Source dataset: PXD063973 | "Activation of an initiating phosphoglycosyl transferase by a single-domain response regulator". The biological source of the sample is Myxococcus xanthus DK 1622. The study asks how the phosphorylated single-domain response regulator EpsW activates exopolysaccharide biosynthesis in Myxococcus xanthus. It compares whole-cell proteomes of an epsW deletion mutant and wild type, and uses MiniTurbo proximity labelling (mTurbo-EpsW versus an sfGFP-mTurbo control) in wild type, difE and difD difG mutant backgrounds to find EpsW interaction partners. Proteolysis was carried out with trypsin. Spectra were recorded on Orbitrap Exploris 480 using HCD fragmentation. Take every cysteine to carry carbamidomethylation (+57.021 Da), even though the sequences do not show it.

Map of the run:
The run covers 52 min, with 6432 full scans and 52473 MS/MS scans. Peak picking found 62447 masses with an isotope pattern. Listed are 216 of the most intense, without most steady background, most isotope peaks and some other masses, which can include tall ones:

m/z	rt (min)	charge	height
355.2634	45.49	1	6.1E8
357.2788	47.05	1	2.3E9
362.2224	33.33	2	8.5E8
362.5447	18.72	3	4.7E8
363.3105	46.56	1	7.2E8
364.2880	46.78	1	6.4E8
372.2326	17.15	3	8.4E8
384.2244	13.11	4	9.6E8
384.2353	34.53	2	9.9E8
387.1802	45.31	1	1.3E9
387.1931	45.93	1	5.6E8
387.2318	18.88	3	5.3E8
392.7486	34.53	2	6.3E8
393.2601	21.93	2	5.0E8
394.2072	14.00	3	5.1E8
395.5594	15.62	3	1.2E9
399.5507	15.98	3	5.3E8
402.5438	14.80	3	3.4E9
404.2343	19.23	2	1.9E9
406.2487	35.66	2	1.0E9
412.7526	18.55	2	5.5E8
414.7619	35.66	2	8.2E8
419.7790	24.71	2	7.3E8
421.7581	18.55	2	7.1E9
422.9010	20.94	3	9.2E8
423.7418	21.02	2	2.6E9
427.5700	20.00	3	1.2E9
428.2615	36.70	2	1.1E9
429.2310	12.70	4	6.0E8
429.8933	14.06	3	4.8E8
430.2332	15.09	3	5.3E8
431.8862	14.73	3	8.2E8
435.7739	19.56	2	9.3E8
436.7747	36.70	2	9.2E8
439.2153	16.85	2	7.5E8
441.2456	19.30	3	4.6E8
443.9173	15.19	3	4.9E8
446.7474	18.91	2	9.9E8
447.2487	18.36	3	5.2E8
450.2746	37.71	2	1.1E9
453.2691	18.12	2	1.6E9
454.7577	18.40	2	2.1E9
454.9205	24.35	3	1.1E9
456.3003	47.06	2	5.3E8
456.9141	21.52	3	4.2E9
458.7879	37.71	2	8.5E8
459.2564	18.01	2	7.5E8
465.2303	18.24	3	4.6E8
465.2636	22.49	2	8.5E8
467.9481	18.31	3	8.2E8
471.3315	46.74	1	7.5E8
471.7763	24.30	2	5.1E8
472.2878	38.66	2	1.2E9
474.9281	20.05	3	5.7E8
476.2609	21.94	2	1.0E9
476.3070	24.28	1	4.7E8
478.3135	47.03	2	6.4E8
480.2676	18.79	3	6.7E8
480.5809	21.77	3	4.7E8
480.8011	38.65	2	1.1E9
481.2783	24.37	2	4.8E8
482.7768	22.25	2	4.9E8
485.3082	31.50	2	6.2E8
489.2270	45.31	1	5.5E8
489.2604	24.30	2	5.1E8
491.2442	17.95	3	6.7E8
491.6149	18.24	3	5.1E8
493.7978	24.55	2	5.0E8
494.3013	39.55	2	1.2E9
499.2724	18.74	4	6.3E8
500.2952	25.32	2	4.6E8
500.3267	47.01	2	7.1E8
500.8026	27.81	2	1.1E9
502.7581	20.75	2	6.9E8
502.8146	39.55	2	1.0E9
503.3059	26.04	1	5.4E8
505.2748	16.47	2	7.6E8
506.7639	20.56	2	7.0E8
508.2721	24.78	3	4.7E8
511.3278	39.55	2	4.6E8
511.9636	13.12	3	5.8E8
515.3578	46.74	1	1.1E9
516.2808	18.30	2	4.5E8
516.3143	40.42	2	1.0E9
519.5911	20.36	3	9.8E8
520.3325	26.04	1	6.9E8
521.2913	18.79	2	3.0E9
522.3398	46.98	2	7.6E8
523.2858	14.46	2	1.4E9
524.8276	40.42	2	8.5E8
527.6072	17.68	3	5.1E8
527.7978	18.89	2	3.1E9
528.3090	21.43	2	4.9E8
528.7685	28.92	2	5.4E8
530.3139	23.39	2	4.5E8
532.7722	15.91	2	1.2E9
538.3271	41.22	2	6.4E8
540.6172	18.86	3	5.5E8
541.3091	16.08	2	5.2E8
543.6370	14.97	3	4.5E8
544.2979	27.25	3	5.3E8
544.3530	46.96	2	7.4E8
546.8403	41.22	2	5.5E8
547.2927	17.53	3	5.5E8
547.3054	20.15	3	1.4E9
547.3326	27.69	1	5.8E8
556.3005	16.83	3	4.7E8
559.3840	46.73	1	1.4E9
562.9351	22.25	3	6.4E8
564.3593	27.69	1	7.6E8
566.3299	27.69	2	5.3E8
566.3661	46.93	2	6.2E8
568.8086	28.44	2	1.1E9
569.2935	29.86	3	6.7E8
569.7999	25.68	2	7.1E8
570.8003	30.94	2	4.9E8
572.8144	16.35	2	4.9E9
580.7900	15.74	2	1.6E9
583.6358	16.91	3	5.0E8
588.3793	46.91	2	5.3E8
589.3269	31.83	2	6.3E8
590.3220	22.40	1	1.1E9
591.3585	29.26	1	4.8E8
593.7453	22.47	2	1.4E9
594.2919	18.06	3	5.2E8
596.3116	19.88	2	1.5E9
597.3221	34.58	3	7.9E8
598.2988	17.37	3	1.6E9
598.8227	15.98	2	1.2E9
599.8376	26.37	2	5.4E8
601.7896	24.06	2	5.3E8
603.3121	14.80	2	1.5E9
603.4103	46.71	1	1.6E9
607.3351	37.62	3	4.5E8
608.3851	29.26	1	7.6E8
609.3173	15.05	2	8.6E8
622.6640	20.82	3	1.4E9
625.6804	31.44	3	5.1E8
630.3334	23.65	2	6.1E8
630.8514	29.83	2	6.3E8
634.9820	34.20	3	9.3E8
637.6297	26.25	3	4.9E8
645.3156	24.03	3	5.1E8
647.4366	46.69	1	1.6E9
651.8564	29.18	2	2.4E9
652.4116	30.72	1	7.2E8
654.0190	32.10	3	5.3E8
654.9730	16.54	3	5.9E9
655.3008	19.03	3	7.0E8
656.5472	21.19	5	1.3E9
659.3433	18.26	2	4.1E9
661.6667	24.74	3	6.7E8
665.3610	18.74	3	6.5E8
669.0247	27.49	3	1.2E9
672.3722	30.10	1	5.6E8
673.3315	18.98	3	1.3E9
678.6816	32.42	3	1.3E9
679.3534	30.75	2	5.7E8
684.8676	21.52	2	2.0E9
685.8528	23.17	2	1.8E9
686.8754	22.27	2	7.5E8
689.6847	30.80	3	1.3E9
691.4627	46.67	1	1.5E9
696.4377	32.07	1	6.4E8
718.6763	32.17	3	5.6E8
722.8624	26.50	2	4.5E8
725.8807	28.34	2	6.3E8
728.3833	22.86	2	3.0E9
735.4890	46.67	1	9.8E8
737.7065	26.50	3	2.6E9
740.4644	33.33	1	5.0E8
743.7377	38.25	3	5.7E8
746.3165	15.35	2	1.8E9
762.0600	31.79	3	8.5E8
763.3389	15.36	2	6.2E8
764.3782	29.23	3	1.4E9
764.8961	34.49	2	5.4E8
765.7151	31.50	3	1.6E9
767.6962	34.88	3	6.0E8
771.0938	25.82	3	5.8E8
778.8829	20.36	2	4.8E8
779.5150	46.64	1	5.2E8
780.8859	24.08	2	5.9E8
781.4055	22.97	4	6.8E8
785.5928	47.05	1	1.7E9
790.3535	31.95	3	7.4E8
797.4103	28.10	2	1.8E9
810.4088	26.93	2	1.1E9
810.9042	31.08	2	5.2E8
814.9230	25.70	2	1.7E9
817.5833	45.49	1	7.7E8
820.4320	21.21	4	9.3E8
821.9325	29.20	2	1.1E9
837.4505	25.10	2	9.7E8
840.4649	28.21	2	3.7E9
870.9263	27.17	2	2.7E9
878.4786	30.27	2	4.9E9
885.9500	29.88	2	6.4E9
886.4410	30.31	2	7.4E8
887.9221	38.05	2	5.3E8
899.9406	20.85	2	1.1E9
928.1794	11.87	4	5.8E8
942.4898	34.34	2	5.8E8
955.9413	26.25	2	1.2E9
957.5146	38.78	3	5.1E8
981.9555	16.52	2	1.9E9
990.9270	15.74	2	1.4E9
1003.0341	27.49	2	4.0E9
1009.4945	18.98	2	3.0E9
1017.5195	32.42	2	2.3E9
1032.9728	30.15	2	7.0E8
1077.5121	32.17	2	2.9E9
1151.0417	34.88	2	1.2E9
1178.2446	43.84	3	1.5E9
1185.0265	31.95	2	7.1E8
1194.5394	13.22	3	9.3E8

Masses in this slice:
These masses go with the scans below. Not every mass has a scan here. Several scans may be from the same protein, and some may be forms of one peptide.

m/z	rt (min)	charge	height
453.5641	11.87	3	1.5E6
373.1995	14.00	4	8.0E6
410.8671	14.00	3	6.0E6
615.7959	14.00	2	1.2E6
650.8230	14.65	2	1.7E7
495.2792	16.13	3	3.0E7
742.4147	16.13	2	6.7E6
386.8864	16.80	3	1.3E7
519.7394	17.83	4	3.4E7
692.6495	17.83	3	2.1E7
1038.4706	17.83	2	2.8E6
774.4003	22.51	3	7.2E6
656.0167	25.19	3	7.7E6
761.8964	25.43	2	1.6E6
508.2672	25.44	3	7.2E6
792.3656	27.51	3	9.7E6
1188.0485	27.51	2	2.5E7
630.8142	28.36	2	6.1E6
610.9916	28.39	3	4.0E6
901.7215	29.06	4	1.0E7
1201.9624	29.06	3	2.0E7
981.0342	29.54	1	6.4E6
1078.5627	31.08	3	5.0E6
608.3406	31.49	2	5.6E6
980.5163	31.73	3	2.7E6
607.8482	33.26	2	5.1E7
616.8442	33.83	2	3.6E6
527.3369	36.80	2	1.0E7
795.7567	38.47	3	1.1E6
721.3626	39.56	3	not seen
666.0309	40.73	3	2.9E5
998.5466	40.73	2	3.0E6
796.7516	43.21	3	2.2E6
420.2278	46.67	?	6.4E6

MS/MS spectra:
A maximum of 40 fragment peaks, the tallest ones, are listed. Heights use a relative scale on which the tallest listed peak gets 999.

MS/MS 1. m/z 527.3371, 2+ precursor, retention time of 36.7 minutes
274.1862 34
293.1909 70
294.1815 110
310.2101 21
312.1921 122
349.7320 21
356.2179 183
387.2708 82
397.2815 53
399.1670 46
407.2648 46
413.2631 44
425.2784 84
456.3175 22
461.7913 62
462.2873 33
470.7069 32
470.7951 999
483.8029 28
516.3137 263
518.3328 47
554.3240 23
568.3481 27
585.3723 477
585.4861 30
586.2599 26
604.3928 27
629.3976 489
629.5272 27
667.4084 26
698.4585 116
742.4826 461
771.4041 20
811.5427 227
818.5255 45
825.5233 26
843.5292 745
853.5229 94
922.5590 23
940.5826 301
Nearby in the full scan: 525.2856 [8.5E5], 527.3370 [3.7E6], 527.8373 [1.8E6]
Interpreted peaks: 274.19 [y2], 294.18 [b3-H2O], 312.19 [b3], 356.22 [internal-LLE], 387.27 [y3], 397.28 [a4], 407.26 [b4-H2O], 413.26 [y7-H2O²⁺], 425.28 [b4], 461.79 [y8-H2O²⁺], 470.80 [y8²⁺], 516.31 [y4], 518.33 [parent-H2O²⁺], 629.40 [y5], 667.41 [b6], 742.48 [y6], 825.52 [y7-H2O], 843.53 [y7], 940.58 [y8]
Possible sequences: {"LPTLLELVR": 0.99}
From: Lipoprotein (MXAN_0530, Q1DEX4)

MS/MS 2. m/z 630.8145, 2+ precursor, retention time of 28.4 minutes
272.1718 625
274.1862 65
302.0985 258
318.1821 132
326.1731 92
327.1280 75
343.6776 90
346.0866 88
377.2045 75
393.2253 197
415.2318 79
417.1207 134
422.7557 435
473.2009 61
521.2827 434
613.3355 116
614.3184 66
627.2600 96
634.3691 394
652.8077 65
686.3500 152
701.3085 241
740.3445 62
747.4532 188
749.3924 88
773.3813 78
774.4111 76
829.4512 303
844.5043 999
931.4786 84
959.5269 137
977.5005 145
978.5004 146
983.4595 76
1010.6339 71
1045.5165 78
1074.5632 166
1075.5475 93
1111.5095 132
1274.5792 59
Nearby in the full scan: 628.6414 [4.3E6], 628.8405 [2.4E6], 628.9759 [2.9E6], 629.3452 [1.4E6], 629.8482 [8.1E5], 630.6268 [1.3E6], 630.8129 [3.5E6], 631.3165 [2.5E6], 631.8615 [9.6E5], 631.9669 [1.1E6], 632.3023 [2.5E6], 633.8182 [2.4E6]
Interpreted peaks: 302.10 [b3], 326.17 [internal-DPL], 346.09 [internal-DDD], 393.23 [y3], 417.12 [b4], 422.76 [y7²⁺], 521.28 [y4], 627.26 [b6], 634.37 [y5], 740.34 [b7], 747.45 [y6], 844.50 [y7], 959.53 [y8], 1074.56 [y9]
Possible sequences: {"ADDDPLIQFAR": 0.99}
From: Isoleucine--tRNA ligase (ileS, Q1CZ22)

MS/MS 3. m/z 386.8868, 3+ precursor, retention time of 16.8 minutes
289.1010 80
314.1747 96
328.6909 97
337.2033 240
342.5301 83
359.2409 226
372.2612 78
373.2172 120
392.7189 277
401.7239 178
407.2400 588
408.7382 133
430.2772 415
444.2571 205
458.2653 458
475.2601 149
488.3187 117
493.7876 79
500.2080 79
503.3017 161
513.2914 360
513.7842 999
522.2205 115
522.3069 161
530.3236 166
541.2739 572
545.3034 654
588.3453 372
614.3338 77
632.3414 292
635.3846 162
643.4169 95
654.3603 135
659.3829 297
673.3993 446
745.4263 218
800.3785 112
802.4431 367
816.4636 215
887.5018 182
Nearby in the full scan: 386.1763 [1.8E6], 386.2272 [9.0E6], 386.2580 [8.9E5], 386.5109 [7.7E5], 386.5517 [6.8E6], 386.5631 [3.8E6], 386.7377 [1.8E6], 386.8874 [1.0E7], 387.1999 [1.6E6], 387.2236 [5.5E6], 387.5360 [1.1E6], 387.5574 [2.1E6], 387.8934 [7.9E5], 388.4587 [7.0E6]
Interpreted peaks: 372.26 [y3], 373.22 [y6²⁺], 408.74 [y7²⁺], 444.26 [y8²⁺], 493.79 [y9²⁺], 503.30 [y4], 614.33 [y5-H2O], 632.34 [y5], 745.43 [y6], 816.46 [y7], 887.50 [y8]
Possible sequences: {"ATVAALEMKPK": 0.90}
From: Lipoprotein (MXAN_0530, Q1DEX4)
Probable co-eluting peptide: LQIEKDALAR (3+, m/z 386.23): 359.24 [y3], 430.28 [y4], 545.30 [y5], 673.40 [y6], 802.44 [y7]

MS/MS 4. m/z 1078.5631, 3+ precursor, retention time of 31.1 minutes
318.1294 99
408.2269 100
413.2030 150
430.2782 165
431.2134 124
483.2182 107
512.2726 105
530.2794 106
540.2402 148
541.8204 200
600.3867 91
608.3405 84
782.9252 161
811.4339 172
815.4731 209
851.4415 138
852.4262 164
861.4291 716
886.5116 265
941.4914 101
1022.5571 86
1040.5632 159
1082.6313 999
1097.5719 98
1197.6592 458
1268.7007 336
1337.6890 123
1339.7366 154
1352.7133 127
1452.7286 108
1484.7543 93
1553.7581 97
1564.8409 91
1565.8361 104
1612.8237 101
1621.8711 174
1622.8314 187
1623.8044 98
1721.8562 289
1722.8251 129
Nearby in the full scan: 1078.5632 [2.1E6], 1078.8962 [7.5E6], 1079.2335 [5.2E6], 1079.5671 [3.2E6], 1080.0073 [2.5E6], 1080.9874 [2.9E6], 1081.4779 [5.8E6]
Interpreted peaks: 318.13 [b3], 413.20 [b4-H2O], 430.28 [y4], 431.21 [b4], 483.22 [internal-PQAAD], 512.27 [b5-H2O], 530.28 [b5], 541.82 [y11²⁺], 600.39 [y6], 782.93 [y16²⁺], 811.43 [y17²⁺], 815.47 [y8], 886.51 [y9], 941.49 [b10], 1022.56 [b11-H2O], 1040.56 [b11], 1082.63 [y11], 1097.57 [b12], 1197.66 [y12], 1268.70 [y13], 1339.74 [y14], 1352.71 [y29²⁺], 1484.75 [b16], 1564.84 [y16], 1565.84 [y16 M+1], 1612.82 [b17], 1621.87 [y17]
Possible sequences: {"TESLVGPSGLVGSSNVQGPQAADPVASQAVAIAR": 0.99}
From: Uncharacterized protein (MXAN_2436, Q1D9L7)

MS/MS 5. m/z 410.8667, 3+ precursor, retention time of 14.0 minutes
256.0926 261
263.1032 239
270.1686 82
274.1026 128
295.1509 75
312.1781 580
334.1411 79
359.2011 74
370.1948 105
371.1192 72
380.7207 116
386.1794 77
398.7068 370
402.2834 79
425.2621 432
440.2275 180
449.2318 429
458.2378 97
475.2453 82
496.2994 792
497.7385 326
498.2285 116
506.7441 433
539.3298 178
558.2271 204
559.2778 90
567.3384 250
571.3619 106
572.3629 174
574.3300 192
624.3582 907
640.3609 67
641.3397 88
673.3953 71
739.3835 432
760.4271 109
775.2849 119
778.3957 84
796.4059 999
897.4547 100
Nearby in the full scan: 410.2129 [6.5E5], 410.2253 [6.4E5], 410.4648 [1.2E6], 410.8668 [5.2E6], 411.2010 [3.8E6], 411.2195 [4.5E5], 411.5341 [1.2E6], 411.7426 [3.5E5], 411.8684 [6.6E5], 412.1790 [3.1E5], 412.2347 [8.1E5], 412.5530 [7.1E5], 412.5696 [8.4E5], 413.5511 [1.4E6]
Interpreted peaks: 256.09 [internal-DTG-H2O], 263.10 [internal-FD], 274.10 [internal-DTG], 295.15 [y2-NH3], 312.18 [y2], 334.14 [b3], 370.19 [y7²⁺], 398.71 [y8²⁺], 425.26 [y3], 440.23 [y9-H2O²⁺], 449.23 [y9²⁺], 496.30 [y4], 497.74 [y10-H2O²⁺], 498.23 [y10-NH3²⁺], 506.74 [y10²⁺], 567.34 [y5], 624.36 [y6], 739.38 [y7], 778.40 [y8-H2O], 796.41 [y8], 897.45 [y9]
Possible sequences: {"AFDTGDGAALHR": 0.99}
From: Isoleucine--tRNA ligase (ileS, Q1CZ22)
Probable co-eluting peptide: GDNALSVGDVRK (3+, m/z 410.89): 402.28 [y3], 574.33 [y5], 673.40 [y6], 760.43 [y7]

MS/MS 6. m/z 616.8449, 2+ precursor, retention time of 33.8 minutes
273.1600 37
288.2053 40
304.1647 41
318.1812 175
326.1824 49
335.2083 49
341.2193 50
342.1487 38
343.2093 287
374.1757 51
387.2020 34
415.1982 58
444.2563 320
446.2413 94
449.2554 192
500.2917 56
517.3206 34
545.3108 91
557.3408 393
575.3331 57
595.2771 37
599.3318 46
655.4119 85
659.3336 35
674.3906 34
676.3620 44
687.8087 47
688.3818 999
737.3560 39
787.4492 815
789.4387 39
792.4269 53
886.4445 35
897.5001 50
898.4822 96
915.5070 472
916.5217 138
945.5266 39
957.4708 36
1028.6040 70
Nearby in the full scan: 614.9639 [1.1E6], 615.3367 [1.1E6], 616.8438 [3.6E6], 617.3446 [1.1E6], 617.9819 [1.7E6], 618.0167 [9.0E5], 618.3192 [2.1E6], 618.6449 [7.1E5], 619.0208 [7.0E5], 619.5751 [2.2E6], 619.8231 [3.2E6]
Interpreted peaks: 318.18 [b3], 326.18 [y3-NH3], 341.22 [internal-LQV], 343.21 [y3], 444.26 [y4], 446.24 [b4], 449.26 [y8-H2O²⁺], 545.31 [b5], 557.34 [y5], 688.38 [y6], 787.45 [y7], 789.44 [b7], 897.50 [y8-H2O], 898.48 [y8-NH3], 915.51 [y8], 1028.60 [y9]
Possible sequences: {"GFLQVMLTPAR": 0.99}
From: Lipoprotein (MXAN_0530, Q1DEX4)

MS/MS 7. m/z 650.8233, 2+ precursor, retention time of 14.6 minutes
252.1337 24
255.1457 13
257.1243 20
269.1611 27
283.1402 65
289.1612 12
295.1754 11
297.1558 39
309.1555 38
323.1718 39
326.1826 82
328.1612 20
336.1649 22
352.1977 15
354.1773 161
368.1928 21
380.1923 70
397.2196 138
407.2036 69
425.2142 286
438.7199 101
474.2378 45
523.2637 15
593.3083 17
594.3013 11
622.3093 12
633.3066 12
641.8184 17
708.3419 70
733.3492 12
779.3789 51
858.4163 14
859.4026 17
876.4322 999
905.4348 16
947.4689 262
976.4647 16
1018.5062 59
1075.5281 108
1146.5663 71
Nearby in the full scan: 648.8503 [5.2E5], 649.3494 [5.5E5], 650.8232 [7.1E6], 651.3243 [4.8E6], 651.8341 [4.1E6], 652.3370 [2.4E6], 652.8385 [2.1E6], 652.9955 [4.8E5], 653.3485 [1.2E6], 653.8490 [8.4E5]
Interpreted peaks: 255.15 [a4], 257.12 [internal-AGGA], 283.14 [b4], 289.16 [y3], 297.16 [internal-PAGA], 326.18 [a5], 336.16 [b5-H2O], 354.18 [b5], 368.19 [internal-PAGAA], 397.22 [a6], 407.20 [b6-H2O], 425.21 [b6], 438.72 [y10²⁺], 474.24 [y11²⁺], 523.26 [y5], 593.31 [b8], 594.30 [y6], 622.31 [y15²⁺], 633.31 [y7-H2O], 641.82 [parent-H2O²⁺], 708.34 [y8], 779.38 [y9], 858.42 [y10-H2O], 859.40 [y10-NH3], 876.43 [y10], 947.47 [y11], 1018.51 [y12], 1075.53 [y13], 1146.57 [y14]
Possible sequences: {"GPAGAAPAGGASFGGR": 0.99}
From: Uncharacterized protein (MXAN_2436, Q1D9L7)

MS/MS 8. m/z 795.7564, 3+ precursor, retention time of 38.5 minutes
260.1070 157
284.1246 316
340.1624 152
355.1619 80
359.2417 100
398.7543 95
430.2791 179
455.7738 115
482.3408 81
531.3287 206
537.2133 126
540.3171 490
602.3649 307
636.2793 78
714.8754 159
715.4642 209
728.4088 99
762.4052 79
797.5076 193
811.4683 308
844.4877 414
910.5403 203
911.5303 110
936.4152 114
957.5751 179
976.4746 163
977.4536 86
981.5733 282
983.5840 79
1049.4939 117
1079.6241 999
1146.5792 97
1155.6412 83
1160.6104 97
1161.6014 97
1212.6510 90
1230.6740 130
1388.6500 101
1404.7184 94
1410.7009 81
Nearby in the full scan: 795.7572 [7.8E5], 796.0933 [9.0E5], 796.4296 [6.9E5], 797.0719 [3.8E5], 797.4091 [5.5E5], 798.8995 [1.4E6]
Interpreted peaks: 284.12 [internal-PGE], 359.24 [y3], 398.75 [y8²⁺], 540.32 [y11²⁺], 1079.62 [y11]
Possible sequences: {"MDFAVLTATEAGVPGEPGVALIAR": 0.60, "other": 0.40}
From: Isoleucine--tRNA ligase (ileS, Q1CZ22), if the peptide is right
Probable co-eluting peptide: RVLIVDDVASSGDTLELATALAR (3+, m/z 795.77): 430.28 [y4], 531.33 [y5], 602.36 [y6], 811.47 [b7], 844.49 [y8], 910.54 [b8], 957.58 [y9], 981.57 [b9], 1155.64 [b11], 1212.65 [b12], 1230.67 [y12]

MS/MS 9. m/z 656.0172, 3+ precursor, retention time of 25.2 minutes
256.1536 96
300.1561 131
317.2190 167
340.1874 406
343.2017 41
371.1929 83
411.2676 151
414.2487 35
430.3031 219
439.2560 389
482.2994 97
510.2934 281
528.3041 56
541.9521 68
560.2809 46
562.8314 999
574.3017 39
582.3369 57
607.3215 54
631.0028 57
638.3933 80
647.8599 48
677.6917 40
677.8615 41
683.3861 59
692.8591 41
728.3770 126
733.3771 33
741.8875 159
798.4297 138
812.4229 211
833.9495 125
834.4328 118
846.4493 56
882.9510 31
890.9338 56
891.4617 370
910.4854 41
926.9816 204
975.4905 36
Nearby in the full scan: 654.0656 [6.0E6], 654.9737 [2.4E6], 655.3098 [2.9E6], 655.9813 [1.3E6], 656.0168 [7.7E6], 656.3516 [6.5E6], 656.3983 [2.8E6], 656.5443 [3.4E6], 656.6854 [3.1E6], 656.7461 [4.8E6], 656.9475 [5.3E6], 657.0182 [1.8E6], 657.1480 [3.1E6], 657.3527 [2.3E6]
Interpreted peaks: 300.16 [b3], 371.19 [b4], 562.83 [y9²⁺], 677.86 [y11²⁺], 733.38 [y12-NH3²⁺], 741.89 [y12²⁺], 798.43 [y13²⁺], 833.95 [y14²⁺], 882.95 [y15-NH3²⁺], 891.46 [y15²⁺], 926.98 [y16²⁺]
Possible sequences: {"IADALQDDPRLNQVLER": 0.90}
From: Uncharacterized protein (MXAN_2436, Q1D9L7)
Probable co-eluting peptide: RGQGPETTIVHHAAPAPVAASVGVEYTAPAAPR (5+, m/z 656.55): 414.25 [y4], 582.34 [y6], 683.39 [y7], 846.45 [y8], 975.49 [y9]

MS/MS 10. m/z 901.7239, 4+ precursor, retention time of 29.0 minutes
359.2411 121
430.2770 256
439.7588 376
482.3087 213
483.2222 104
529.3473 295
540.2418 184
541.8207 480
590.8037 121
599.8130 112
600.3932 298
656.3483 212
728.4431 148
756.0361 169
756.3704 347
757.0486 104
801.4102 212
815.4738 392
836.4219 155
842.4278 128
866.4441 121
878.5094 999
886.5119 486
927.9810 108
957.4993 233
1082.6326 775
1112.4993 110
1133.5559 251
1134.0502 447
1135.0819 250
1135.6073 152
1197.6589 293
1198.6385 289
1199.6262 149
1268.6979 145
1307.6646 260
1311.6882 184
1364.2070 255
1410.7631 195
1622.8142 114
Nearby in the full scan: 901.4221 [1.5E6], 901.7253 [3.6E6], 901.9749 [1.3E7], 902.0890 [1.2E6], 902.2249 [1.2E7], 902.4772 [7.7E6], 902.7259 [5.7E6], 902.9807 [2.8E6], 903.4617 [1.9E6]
Relative to scan 4, this peptide measures about 370.20 Da heavier. Shared peaks include scan 4's y4, y8, y9, y11, y11²⁺, y12 and y13. Moved by the same mass: that scan's b4 to 801.41 (b7 here), b10 to 1311.69 (b13 here), b11 to 1410.76 (b14 here).
Interpreted peaks: 359.24 [y3], 430.28 [y4], 483.22 [internal-PQAAD], 529.35 [y5], 541.82 [y11²⁺], 590.80 [b12-H2O²⁺], 599.81 [b12²⁺], 656.35 [b13²⁺], 728.44 [y7], 801.41 [b7], 815.47 [y8], 886.51 [y9], 927.98 [b19²⁺], 957.50 [b9], 1082.63 [y11], 1197.66 [y12], 1268.70 [y13], 1311.69 [b13], 1410.76 [b14]
Possible sequences: {"VDRTESLVGPSGLVGSSNVQGPQAADPVASQAVAIAR": 0.90}
From: Uncharacterized protein (MXAN_2436, Q1D9L7)

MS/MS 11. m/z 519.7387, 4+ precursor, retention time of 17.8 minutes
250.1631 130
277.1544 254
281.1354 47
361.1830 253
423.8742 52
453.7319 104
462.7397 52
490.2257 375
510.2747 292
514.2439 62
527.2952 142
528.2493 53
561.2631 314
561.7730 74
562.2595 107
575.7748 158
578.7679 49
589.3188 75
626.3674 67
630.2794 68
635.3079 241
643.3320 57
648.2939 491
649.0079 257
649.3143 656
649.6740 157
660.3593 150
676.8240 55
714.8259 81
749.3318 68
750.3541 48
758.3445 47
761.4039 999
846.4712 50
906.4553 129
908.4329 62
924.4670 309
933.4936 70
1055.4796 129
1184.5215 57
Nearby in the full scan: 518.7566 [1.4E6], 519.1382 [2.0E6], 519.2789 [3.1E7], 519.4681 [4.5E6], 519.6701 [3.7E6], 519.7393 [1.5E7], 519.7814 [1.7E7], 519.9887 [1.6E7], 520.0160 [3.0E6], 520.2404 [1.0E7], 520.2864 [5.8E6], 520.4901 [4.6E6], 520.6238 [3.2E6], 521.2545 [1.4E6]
Interpreted peaks: 281.14 [y5²⁺], 361.18 [y3], 490.23 [y4], 561.26 [y5], 575.77 [b9²⁺], 630.28 [y6-H2O], 648.29 [y6], 649.31 [b10²⁺], 714.83 [b11²⁺], 749.33 [b12-H2O²⁺], 758.34 [b12²⁺]
Possible sequences: {"IEKDTERDYFMSAEDAR": 0.90}
From: ATP-dependent Clp protease proteolytic subunit 2 (clpP2, O30612)
Probable co-eluting peptide: IYTAEELAK (2+, m/z 519.28): 277.15 [b2], 589.32 [y5], 660.36 [y6], 761.40 [y7], 924.47 [y8]

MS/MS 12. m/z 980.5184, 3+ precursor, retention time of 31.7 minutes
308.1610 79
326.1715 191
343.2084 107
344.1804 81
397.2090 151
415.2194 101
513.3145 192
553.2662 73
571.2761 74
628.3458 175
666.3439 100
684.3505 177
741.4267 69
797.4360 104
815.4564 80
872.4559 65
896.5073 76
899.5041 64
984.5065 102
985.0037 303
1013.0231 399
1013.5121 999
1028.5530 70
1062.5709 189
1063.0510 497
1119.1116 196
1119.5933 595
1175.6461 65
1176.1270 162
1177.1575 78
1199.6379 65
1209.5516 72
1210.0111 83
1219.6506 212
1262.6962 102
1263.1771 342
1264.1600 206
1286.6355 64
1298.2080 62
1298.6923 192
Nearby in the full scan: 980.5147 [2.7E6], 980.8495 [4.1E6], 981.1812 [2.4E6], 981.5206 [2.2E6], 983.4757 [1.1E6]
Interpreted peaks: 326.17 [b3-H2O], 343.21 [y3], 344.18 [b3], 397.21 [b4-H2O], 415.22 [b4], 513.31 [y5], 571.28 [b6-H2O], 628.35 [y6], 684.35 [b7-H2O], 741.43 [y7], 797.44 [b8-H2O], 815.46 [b8], 896.51 [b9-H2O], 899.50 [y9], 985.00 [y19²⁺], 1013.51 [y20²⁺], 1028.55 [y10], 1063.05 [y21²⁺], 1119.59 [y22²⁺], 1176.13 [y23²⁺], 1219.65 [y24²⁺], 1263.18 [y25²⁺], 1286.64 [y12], 1298.69 [y26²⁺]
Possible sequences: {"ETLASSILVGPEGLTGKEEEASIN(deam)GLPAR": 0.90}
From: Isoleucine--tRNA ligase (ileS, Q1CZ22)

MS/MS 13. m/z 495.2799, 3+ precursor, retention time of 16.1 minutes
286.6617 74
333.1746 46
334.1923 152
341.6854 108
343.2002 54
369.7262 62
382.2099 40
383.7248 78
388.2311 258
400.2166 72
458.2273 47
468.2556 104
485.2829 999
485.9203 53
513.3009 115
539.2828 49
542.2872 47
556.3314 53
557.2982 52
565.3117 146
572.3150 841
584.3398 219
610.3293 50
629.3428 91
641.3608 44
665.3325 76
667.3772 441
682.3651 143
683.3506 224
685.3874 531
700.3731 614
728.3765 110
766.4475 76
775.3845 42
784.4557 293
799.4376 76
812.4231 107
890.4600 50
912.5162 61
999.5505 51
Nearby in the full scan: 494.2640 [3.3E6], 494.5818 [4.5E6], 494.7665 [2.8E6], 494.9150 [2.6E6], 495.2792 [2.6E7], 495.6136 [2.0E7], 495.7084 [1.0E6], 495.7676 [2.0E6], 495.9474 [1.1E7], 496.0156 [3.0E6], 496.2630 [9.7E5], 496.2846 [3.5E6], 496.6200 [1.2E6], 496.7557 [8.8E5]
Interpreted peaks: 286.66 [y6²⁺], 334.19 [b7-H2O²⁺], 341.69 [y7-H2O²⁺], 343.20 [b7²⁺], 382.21 [b4-H2O], 383.72 [b8-H2O²⁺], 388.23 [y4], 400.22 [b4], 468.26 [y5-NH3], 485.28 [y5], 513.30 [b5], 572.32 [y6], 584.34 [b6], 667.38 [b7-H2O], 682.37 [y7-H2O], 683.35 [y7-NH3], 685.39 [b7], 700.37 [y7], 766.45 [b8-H2O], 784.46 [b8], 799.44 [y8], 912.52 [b9], 999.55 [b10]
Possible sequences: {"KVGDIATVQSPGGVR": 0.99}
From: Transcription elongation factor GreA (greA, Q1D6X1)

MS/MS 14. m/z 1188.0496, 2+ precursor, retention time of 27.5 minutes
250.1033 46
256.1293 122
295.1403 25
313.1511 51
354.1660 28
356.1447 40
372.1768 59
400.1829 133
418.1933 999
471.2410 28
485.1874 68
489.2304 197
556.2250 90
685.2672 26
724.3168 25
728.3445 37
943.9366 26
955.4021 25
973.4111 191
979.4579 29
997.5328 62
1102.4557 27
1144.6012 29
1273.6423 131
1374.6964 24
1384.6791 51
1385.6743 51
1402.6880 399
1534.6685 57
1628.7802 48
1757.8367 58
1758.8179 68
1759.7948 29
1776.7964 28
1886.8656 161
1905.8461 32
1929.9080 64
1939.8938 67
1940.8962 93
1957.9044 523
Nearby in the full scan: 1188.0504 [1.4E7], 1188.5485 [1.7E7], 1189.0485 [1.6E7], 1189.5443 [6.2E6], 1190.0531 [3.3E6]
Interpreted peaks: 250.10 [y3], 256.13 [internal-PAS], 313.15 [internal-PASG], 354.17 [b3-H2O], 356.14 [internal-EEP], 372.18 [b3], 400.18 [y5-H2O], 418.19 [y5], 471.24 [b4], 485.19 [internal-EEPE], 489.23 [y6], 556.23 [internal-PEEEA], 728.34 [b6], 943.94 [b15²⁺], 955.40 [y10-H2O], 973.41 [y10], 979.46 [b16²⁺], 997.53 [b8], 1102.46 [y11], 1144.60 [b9], 1273.64 [b10], 1374.70 [a11], 1384.68 [b11-H2O], 1385.67 [b11-H2O M+1], 1402.69 [b11], 1534.67 [y14], 1628.78 [b13], 1757.84 [b14], 1776.80 [y16], 1886.87 [b15], 1929.91 [a16], 1939.89 [b16-H2O], 1940.90 [b16-H2O M+1], 1957.90 [b16]
Possible sequences: {"ELEVQEIRFEEPEEEAPASGS": 0.99}
From: Transcription elongation factor GreA (greA, Q1D6X1)

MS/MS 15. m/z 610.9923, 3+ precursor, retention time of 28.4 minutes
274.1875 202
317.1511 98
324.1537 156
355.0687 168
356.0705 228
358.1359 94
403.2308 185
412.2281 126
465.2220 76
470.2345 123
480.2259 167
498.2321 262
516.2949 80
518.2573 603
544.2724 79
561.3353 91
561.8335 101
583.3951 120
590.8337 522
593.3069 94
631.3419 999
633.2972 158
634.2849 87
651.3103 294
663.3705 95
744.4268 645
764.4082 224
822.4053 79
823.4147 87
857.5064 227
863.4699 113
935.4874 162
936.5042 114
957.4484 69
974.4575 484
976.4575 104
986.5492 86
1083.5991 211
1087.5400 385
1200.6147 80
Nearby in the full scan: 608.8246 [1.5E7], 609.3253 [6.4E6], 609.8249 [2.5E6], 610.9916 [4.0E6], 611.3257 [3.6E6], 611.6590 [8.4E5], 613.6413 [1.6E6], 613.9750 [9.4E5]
Interpreted peaks: 274.19 [y2], 317.15 [b6-H2O²⁺], 324.15 [internal-PPE], 403.23 [y3], 518.26 [y4], 544.27 [b10²⁺], 590.83 [y10²⁺], 631.34 [y5], 633.30 [b6-H2O], 634.28 [b6-NH3], 651.31 [b6], 744.43 [y6], 857.51 [y7], 863.47 [y15-H2O²⁺], 974.46 [b9], 986.55 [y8], 1083.60 [y9], 1087.54 [b10], 1200.61 [b11]
Possible sequences: {"SKGNYTPPEIILDEVR": 0.99}
From: Isoleucine--tRNA ligase (ileS, Q1CZ22)

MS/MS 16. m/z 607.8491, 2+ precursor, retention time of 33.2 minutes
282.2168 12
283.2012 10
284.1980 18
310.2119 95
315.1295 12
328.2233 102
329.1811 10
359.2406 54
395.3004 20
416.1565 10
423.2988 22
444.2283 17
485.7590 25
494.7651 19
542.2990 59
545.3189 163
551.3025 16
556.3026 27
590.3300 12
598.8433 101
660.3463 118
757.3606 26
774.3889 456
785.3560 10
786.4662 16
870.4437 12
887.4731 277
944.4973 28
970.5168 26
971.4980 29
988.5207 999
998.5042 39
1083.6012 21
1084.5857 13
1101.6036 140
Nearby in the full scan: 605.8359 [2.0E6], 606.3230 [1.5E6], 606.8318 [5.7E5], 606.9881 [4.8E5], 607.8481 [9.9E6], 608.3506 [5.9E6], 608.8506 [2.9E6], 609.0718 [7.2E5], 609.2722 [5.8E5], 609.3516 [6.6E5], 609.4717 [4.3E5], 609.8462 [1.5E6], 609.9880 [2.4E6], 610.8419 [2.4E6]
Interpreted peaks: 310.21 [b3-H2O], 328.22 [b3], 329.18 [internal-TLN], 359.24 [y3], 416.16 [internal-NDW], 423.30 [b4-H2O], 485.76 [y8-H2O²⁺], 494.77 [y8²⁺], 542.30 [y9-H2O²⁺], 545.32 [y4], 551.30 [y9²⁺], 598.84 [parent-H2O²⁺], 660.35 [y5], 757.36 [y6-NH3], 774.39 [y6], 870.44 [y7-NH3], 887.47 [y7], 970.52 [y8-H2O], 971.50 [y8-NH3], 988.52 [y8], 1083.60 [y9-H2O], 1084.59 [y9-NH3], 1101.60 [y9]
Possible sequences: {"ILTLNDWIAR": 0.99}
From: Transcription elongation factor GreA (greA, Q1D6X1)

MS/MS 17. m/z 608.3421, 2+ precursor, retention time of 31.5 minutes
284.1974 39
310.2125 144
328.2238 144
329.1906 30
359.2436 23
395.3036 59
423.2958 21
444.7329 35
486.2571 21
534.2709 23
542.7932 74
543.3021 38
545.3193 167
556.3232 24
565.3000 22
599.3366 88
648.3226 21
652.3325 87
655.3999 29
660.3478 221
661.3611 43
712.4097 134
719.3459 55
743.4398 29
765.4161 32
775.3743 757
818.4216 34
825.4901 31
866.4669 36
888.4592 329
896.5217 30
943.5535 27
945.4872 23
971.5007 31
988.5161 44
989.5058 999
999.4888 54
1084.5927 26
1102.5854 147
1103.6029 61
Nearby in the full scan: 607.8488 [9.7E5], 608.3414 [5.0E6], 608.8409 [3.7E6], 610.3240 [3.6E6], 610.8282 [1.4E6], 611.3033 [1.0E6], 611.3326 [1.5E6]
Compared with scan 16, the neutral mass is about 0.99 Da heavier. The peaks in common include scan 16's b3, y3, y4 and y5. Shifted by that mass: that scan's y6 to 775.37, y7 to 888.46, y8 to 989.51, y9 to 1102.59.
Interpreted peaks: 310.21 [b3-H2O], 328.22 [b3], 359.24 [y3], 423.30 [b4-H2O], 444.73 [y7²⁺], 542.79 [y9-H2O²⁺], 545.32 [y4], 599.34 [parent-H2O²⁺], 660.35 [y5], 775.37 [y6], 888.46 [y7], 971.50 [y8-H2O], 989.51 [y8], 1102.59 [y9]
Possible sequences: {"ILTLN(deam)DWIAR": 0.99}
From: Transcription elongation factor GreA (greA, Q1D6X1)

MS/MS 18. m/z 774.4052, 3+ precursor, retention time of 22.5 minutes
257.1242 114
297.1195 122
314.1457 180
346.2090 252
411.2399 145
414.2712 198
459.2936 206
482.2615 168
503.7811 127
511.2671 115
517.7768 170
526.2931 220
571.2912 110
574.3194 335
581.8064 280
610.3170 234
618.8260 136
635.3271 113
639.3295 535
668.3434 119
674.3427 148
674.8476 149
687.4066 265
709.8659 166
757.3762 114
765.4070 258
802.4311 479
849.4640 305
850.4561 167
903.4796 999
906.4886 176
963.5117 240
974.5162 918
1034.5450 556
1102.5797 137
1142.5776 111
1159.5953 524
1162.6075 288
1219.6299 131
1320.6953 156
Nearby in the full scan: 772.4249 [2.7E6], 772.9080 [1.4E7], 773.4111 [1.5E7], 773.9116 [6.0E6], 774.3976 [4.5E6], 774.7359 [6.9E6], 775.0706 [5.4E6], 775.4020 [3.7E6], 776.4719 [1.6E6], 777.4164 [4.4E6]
Interpreted peaks: 257.12 [internal-GAQ], 314.15 [internal-QGQ], 346.21 [y3], 459.29 [y4], 482.26 [b9²⁺], 511.27 [b4], 517.78 [b10²⁺], 571.29 [y11-H2O²⁺], 574.32 [y5], 581.81 [b11²⁺], 610.32 [b12²⁺], 635.33 [y12-H2O²⁺], 639.33 [b5], 674.34 [b13²⁺], 674.85 [b13²⁺ M+1], 687.41 [y6], 709.87 [b14²⁺], 802.43 [y7], 849.46 [b7], 903.48 [y8], 906.49 [b8], 963.51 [b9], 974.52 [y9], 1034.55 [b10], 1102.58 [y10], 1142.58 [y11-NH3], 1159.60 [y11], 1162.61 [b11], 1219.63 [b12]
Possible sequences: {"IM(ox)IHQPLGGAQGQATDIDIQAK": 0.99}
From: ATP-dependent Clp protease proteolytic subunit 2 (clpP2, O30612)

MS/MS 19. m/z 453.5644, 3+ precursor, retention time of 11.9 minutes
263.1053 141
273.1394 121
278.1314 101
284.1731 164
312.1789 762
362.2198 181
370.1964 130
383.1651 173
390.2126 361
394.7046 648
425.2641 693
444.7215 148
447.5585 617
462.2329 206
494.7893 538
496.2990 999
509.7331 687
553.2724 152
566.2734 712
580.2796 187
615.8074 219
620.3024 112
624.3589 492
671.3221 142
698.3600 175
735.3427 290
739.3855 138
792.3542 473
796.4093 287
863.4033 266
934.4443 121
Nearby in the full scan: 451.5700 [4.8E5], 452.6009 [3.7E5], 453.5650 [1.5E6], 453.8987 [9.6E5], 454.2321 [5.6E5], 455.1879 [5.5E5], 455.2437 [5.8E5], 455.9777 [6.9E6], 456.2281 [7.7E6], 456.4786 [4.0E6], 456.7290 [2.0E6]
Against scan 5, the neutral mass is about 128.09 Da heavier. Shared peaks include scan 5's y2, y3, y4, y6, y7, y7²⁺ and y8. Moved by the same mass: scan 5's b3 to 462.23 (b4 here).
Interpreted peaks: 263.11 [internal-FD], 273.14 [b5-H2O²⁺], 284.17 [y5²⁺], 312.18 [y2], 370.20 [y7²⁺], 425.26 [y3], 447.56 [parent-H2O³⁺], 462.23 [b4], 496.30 [y4], 580.28 [y11²⁺], 615.81 [y12²⁺], 620.30 [b6], 624.36 [y6], 735.34 [b7], 739.39 [y7], 792.35 [b8], 796.41 [y8], 863.40 [b9]
Possible sequences: {"KAFDTGDGAALHR": 0.99}
From: Isoleucine--tRNA ligase (ileS, Q1CZ22)

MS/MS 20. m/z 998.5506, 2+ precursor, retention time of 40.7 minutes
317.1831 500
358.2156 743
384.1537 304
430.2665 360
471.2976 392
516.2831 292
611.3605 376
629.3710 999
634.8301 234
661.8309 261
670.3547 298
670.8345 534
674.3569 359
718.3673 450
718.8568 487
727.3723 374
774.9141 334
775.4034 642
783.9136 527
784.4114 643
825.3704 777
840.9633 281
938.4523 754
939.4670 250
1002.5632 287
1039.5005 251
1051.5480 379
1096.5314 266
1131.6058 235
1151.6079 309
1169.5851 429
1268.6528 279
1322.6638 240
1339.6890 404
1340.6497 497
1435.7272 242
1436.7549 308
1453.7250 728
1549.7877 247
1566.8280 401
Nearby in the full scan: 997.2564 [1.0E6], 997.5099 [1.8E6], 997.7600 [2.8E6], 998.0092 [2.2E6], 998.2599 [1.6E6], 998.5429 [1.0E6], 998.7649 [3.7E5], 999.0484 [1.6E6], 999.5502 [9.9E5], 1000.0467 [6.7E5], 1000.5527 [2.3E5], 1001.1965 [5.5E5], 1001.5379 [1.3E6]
Interpreted peaks: 317.18 [y3], 358.22 [b3], 430.27 [y4], 471.30 [b4], 611.36 [b6-H2O], 629.37 [b6], 1169.59 [b11], 1268.65 [b12], 1322.66 [b13-NH3], 1339.69 [b13], 1435.73 [b14-H2O], 1453.73 [b14], 1549.79 [b15-NH3], 1566.83 [b15]
Possible sequences: {"IIMLGTPVNDDVANIIVAQ": 0.90}
From: ATP-dependent Clp protease proteolytic subunit 2 (clpP2, O30612)

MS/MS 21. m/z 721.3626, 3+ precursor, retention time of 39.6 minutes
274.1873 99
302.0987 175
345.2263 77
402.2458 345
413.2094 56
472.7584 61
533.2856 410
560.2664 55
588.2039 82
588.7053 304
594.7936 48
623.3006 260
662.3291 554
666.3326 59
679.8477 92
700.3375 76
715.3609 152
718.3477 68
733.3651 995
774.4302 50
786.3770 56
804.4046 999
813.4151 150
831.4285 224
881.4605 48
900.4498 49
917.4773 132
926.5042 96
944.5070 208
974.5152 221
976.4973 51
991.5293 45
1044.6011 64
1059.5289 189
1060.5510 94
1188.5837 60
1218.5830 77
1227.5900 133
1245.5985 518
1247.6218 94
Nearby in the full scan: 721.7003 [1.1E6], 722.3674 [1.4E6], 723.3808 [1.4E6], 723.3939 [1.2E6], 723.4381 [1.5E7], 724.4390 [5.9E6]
Interpreted peaks: 274.19 [y2], 302.10 [internal-DEG], 345.23 [y3], 402.25 [y4], 533.29 [y5], 560.27 [b5], 662.33 [y6], 666.33 [y13²⁺], 700.34 [b7-H2O], 715.36 [parent-H2O³⁺], 718.35 [b7], 733.37 [y7], 786.38 [y8-H2O], 804.40 [y8], 813.42 [b8-H2O], 831.43 [b8], 900.45 [y9-NH3], 917.48 [y9], 926.50 [b9-H2O], 944.51 [b9], 974.52 [y10], 1059.53 [b10], 1188.58 [b11], 1218.58 [y12], 1227.59 [b12-H2O], 1245.60 [b12]
Possible sequences: {"FPTVDASLIDEGLAAEMGAVR": 0.98}
From: Isoleucine--tRNA ligase (ileS, Q1CZ22)

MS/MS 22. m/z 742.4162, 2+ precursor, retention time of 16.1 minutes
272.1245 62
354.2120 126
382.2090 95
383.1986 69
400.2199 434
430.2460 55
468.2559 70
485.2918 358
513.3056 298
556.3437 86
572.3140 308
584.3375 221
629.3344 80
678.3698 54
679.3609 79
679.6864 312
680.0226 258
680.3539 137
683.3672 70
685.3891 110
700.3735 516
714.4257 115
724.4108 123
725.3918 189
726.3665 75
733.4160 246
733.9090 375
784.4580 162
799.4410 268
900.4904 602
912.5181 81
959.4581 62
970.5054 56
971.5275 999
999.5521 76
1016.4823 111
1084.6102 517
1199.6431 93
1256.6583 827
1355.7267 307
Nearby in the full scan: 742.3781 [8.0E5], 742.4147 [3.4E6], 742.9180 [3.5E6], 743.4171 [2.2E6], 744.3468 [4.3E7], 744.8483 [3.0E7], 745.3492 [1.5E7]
The same neutral mass as scan 13, in a different charge state and at about the same time. The peaks in common include scan 13's b6, b7, b8, b9, b10, y6, y7 and y8.
Interpreted peaks: 272.12 [internal-VGD], 382.21 [b4-H2O], 383.20 [b4-NH3], 400.22 [b4], 468.26 [y5-NH3], 513.31 [b5], 556.34 [a6], 572.31 [y6], 584.34 [b6], 678.37 [y14²⁺], 685.39 [b7], 700.37 [y7], 733.42 [parent-H2O²⁺], 733.91 [parent-NH3²⁺], 784.46 [b8], 799.44 [y8], 900.49 [y9], 912.52 [b9], 971.53 [y10], 999.55 [b10], 1084.61 [y11], 1199.64 [y12], 1256.66 [y13], 1355.73 [y14]
Possible sequences: {"KVGDIATVQSPGGVR": 0.99}
From: Transcription elongation factor GreA (greA, Q1D6X1)

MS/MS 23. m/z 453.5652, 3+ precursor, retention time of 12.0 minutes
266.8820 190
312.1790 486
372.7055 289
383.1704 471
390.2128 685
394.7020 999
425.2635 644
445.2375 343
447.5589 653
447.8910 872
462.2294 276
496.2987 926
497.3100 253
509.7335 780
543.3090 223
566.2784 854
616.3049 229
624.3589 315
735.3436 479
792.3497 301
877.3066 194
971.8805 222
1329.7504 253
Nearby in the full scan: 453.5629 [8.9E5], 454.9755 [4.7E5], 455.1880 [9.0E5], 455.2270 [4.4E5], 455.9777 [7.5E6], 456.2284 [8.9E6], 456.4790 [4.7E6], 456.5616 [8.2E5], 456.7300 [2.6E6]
The same precursor as scan 19 and at about the same time. The peaks in common include scan 19's b4, b7, b8, y2, y3, y4 and y6.
Interpreted peaks: 312.18 [y2], 425.26 [y3], 447.56 [parent-H2O³⁺], 447.89 [parent-NH3³⁺], 462.23 [b4], 496.30 [y4], 624.36 [y6], 735.34 [b7], 792.35 [b8]
Possible sequences: {"KAFDTGDGAALHR": 0.99}
From: Isoleucine--tRNA ligase (ileS, Q1CZ22)

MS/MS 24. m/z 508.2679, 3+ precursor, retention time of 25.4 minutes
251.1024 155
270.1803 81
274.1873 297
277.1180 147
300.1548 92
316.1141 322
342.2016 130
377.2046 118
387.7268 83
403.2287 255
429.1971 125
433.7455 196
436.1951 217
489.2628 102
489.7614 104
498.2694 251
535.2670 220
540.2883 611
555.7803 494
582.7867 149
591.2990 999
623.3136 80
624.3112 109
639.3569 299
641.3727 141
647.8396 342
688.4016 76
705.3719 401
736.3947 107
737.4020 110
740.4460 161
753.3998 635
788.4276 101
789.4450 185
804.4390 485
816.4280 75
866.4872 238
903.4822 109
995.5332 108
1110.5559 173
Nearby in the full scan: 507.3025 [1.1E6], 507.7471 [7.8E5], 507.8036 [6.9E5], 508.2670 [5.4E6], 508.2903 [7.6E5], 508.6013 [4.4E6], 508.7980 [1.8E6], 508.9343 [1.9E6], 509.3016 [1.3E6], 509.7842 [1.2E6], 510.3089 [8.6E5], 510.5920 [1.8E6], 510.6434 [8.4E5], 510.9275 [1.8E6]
Interpreted peaks: 274.19 [y2], 300.15 [internal-IAD], 316.11 [internal-ADE], 342.20 [b3], 377.20 [y6²⁺], 403.23 [y3], 429.20 [internal-IADE], 433.75 [y7²⁺], 489.26 [y8-H2O²⁺], 489.76 [y8-H2O²⁺ M+1], 498.27 [y8²⁺], 540.29 [y4], 555.78 [y9²⁺], 582.79 [y10-NH3²⁺], 591.30 [y10²⁺], 639.36 [y5], 647.84 [y11²⁺], 753.40 [y6], 866.49 [y7], 995.53 [y8], 1110.56 [y9]
Possible sequences: {"DLIADELNVHEVR": 0.99}
From: Isoleucine--tRNA ligase (ileS, Q1CZ22)

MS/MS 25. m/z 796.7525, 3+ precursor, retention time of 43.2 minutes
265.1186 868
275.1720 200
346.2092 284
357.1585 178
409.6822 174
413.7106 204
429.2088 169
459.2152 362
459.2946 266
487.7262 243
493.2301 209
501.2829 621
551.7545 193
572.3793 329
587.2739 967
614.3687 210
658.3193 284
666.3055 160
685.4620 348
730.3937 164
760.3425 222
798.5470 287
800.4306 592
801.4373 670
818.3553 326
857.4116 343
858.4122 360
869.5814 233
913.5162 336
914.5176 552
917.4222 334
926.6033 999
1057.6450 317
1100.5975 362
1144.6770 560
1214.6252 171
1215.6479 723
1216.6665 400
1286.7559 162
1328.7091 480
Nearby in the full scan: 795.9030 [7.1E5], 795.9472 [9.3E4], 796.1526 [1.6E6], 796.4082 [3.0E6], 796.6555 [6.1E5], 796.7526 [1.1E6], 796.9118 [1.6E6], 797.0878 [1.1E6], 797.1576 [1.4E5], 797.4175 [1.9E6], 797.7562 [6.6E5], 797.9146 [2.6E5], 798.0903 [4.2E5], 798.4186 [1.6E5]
Interpreted peaks: 275.17 [y3], 346.21 [y4], 357.16 [b3], 459.29 [y5], 572.38 [y6], 658.32 [b6], 685.46 [y7], 798.55 [y8], 818.36 [b7], 869.58 [y9], 913.52 [y19-H2O²⁺], 917.42 [b8], 926.60 [y10], 1057.65 [y11], 1144.68 [y12], 1286.76 [y14]
Possible sequences: {"CPVSTICVGQAASMGALLLLAGAK": 0.99}
From: ATP-dependent Clp protease proteolytic subunit 2 (clpP2, O30612)

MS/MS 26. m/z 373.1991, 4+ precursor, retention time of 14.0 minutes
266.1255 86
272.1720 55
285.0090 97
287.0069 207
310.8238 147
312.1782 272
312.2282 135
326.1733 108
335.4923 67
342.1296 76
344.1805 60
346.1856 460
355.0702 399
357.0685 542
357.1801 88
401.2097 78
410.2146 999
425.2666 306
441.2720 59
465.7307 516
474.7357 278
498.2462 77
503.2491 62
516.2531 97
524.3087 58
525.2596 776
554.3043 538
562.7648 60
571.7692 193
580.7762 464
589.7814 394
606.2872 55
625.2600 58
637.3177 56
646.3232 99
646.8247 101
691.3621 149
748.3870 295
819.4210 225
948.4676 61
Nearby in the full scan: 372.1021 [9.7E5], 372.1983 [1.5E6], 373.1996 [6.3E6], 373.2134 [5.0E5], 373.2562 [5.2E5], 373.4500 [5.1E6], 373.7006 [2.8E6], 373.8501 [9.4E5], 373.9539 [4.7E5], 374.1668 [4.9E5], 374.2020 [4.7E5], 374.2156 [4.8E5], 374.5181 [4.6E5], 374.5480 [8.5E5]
Interpreted peaks: 266.13 [internal-AGH], 312.18 [y2], 312.23 [b3], 326.17 [internal-LET-H2O], 344.18 [internal-LET], 346.19 [y5²⁺], 401.21 [y7-H2O²⁺], 410.21 [y7²⁺], 425.27 [y3], 441.27 [b4], 465.73 [y8-H2O²⁺], 474.74 [y8²⁺], 516.25 [y9-H2O²⁺], 524.31 [b5-H2O], 525.26 [y9²⁺], 554.30 [y4], 580.78 [y10-H2O²⁺], 589.78 [y10²⁺], 637.32 [y11-H2O²⁺], 646.32 [y11²⁺], 646.82 [y11²⁺ M+1], 691.36 [y5], 748.39 [y6], 819.42 [y7], 948.47 [y8]
Possible sequences: {"VVLETEAGHEIHR": 0.99}
From: DUF2914 domain-containing protein (MXAN_2025, Q1DAR9)

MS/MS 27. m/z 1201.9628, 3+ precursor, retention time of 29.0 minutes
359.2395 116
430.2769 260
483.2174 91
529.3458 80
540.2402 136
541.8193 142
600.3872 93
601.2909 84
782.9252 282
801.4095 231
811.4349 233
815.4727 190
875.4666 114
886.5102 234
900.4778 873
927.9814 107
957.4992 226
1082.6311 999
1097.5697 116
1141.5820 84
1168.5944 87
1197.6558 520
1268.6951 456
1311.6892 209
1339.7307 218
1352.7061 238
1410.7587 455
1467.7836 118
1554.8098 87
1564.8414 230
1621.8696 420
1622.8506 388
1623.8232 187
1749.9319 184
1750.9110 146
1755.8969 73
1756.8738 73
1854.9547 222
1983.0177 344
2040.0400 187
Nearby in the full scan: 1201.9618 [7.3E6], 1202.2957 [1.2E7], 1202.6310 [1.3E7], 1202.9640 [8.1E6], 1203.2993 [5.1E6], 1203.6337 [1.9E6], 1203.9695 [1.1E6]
The same neutral mass as scan 10, at another charge and at about the same time. The peaks in common include scan 10's y4, y5, y8, y9, y11, y11²⁺, y12 and y13.
Interpreted peaks: 359.24 [y3], 430.28 [y4], 483.22 [internal-PQAAD], 529.35 [y5], 541.82 [y11²⁺], 600.39 [y6], 601.29 [b5], 782.93 [y16²⁺], 801.41 [b7], 811.43 [y17²⁺], 815.47 [y8], 875.47 [y18²⁺], 886.51 [y9], 900.48 [b8], 927.98 [b19²⁺], 957.50 [b9], 1082.63 [y11], 1097.57 [y23²⁺], 1141.58 [b11], 1168.59 [b24²⁺], 1197.66 [y12], 1268.70 [y13], 1311.69 [b13], 1339.73 [y14], 1352.71 [y29²⁺], 1410.76 [b14], 1467.78 [b15], 1554.81 [b16], 1564.84 [y16], 1621.87 [y17], 1623.82 [b17-H2O], 1749.93 [y18], 1755.90 [b18], 1854.95 [b19], 1983.02 [b20], 2040.04 [b21]
Possible sequences: {"VDRTESLVGPSGLVGSSNVQGPQAADPVASQAVAIAR": 0.99}
From: Uncharacterized protein (MXAN_2436, Q1D9L7)

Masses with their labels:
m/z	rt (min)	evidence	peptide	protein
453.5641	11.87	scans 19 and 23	KAFDTGDGAALHR	ileS
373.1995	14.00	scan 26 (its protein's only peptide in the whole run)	VVLETEAGHEIHR	DUF2914 domain-containing protein (Q1DAR9) (rests on one peptide)
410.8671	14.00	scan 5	AFDTGDGAALHR	ileS
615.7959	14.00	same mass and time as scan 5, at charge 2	AFDTGDGAALHR	ileS
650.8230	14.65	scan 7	GPAGAAPAGGASFGGR	Uncharacterized protein (Q1D9L7)
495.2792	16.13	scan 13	KVGDIATVQSPGGVR	greA
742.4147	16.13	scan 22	KVGDIATVQSPGGVR	greA
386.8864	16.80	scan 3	ATVAALEMKPK	Lipoprotein (Q1DEX4)
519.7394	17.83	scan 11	IEKDTERDYFMSAEDAR	clpP2
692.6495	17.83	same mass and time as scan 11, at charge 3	IEKDTERDYFMSAEDAR	clpP2
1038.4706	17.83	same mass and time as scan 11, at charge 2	IEKDTERDYFMSAEDAR	clpP2
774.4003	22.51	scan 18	IM(ox)IHQPLGGAQGQATDIDIQAK	clpP2
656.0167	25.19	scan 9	IADALQDDPRLNQVLER	Uncharacterized protein (Q1D9L7)
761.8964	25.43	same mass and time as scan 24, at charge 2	DLIADELNVHEVR	ileS
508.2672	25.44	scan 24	DLIADELNVHEVR	ileS
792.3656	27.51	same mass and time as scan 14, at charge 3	ELEVQEIRFEEPEEEAPASGS	greA
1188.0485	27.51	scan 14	ELEVQEIRFEEPEEEAPASGS	greA
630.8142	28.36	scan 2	ADDDPLIQFAR	ileS
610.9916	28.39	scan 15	SKGNYTPPEIILDEVR	ileS
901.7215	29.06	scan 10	VDRTESLVGPSGLVGSSNVQGPQAADPVASQAVAIAR	Uncharacterized protein (Q1D9L7)
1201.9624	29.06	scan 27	VDRTESLVGPSGLVGSSNVQGPQAADPVASQAVAIAR	Uncharacterized protein (Q1D9L7)
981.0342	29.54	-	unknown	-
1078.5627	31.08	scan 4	TESLVGPSGLVGSSNVQGPQAADPVASQAVAIAR	Uncharacterized protein (Q1D9L7)
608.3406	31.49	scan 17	ILTLN(deam)DWIAR	greA
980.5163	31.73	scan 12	ETLASSILVGPEGLTGKEEEASIN(deam)GLPAR	ileS
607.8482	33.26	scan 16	ILTLNDWIAR	greA
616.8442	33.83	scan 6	GFLQVMLTPAR	Lipoprotein (Q1DEX4)
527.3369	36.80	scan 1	LPTLLELVR	Lipoprotein (Q1DEX4)
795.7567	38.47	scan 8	MDFAVLTATEAGVPGEPGVALIAR (uncertain)	ileS, if the peptide is right
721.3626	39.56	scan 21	FPTVDASLIDEGLAAEMGAVR	ileS
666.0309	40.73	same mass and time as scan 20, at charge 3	IIMLGTPVNDDVANIIVAQ	clpP2
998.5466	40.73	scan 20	IIMLGTPVNDDVANIIVAQ	clpP2
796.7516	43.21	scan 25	CPVSTICVGQAASMGALLLLAGAK	clpP2
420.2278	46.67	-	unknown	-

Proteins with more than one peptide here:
- Scans 1, 3 and 6: 3 peptides of Lipoprotein (MXAN_0530, Q1DEX4). These scans cover residues 172-182 and 190-209 of its 246 residues.
- Scans 2, 5, 12, 15, 19, 21, 23 and 24: 7 peptides of Isoleucine--tRNA ligase (ileS, Q1CZ22). These scans cover residues 424-434, 665-680, 985-1005, 1047-1059, 1095-1107 and 1213-1241 of its 1247 residues. Scan 8 may belong here too.
- Scans 4, 7, 9, 10 and 27: 4 peptides of Uncharacterized protein (MXAN_2436, Q1D9L7). These scans cover residues 20-72 and 109-125 of its 131 residues.
- Scans 11, 18, 20 and 25: 4 peptides of ATP-dependent Clp protease proteolytic subunit 2 (clpP2, O30612). These scans cover residues 28-46, 85-108, 119-140 and 164-180 of its 203 residues.
- Scans 13, 14, 16, 17 and 22: 3 peptides of Transcription elongation factor GreA (greA, Q1D6X1). These scans cover residues 66-75 and 137-172 of its 172 residues.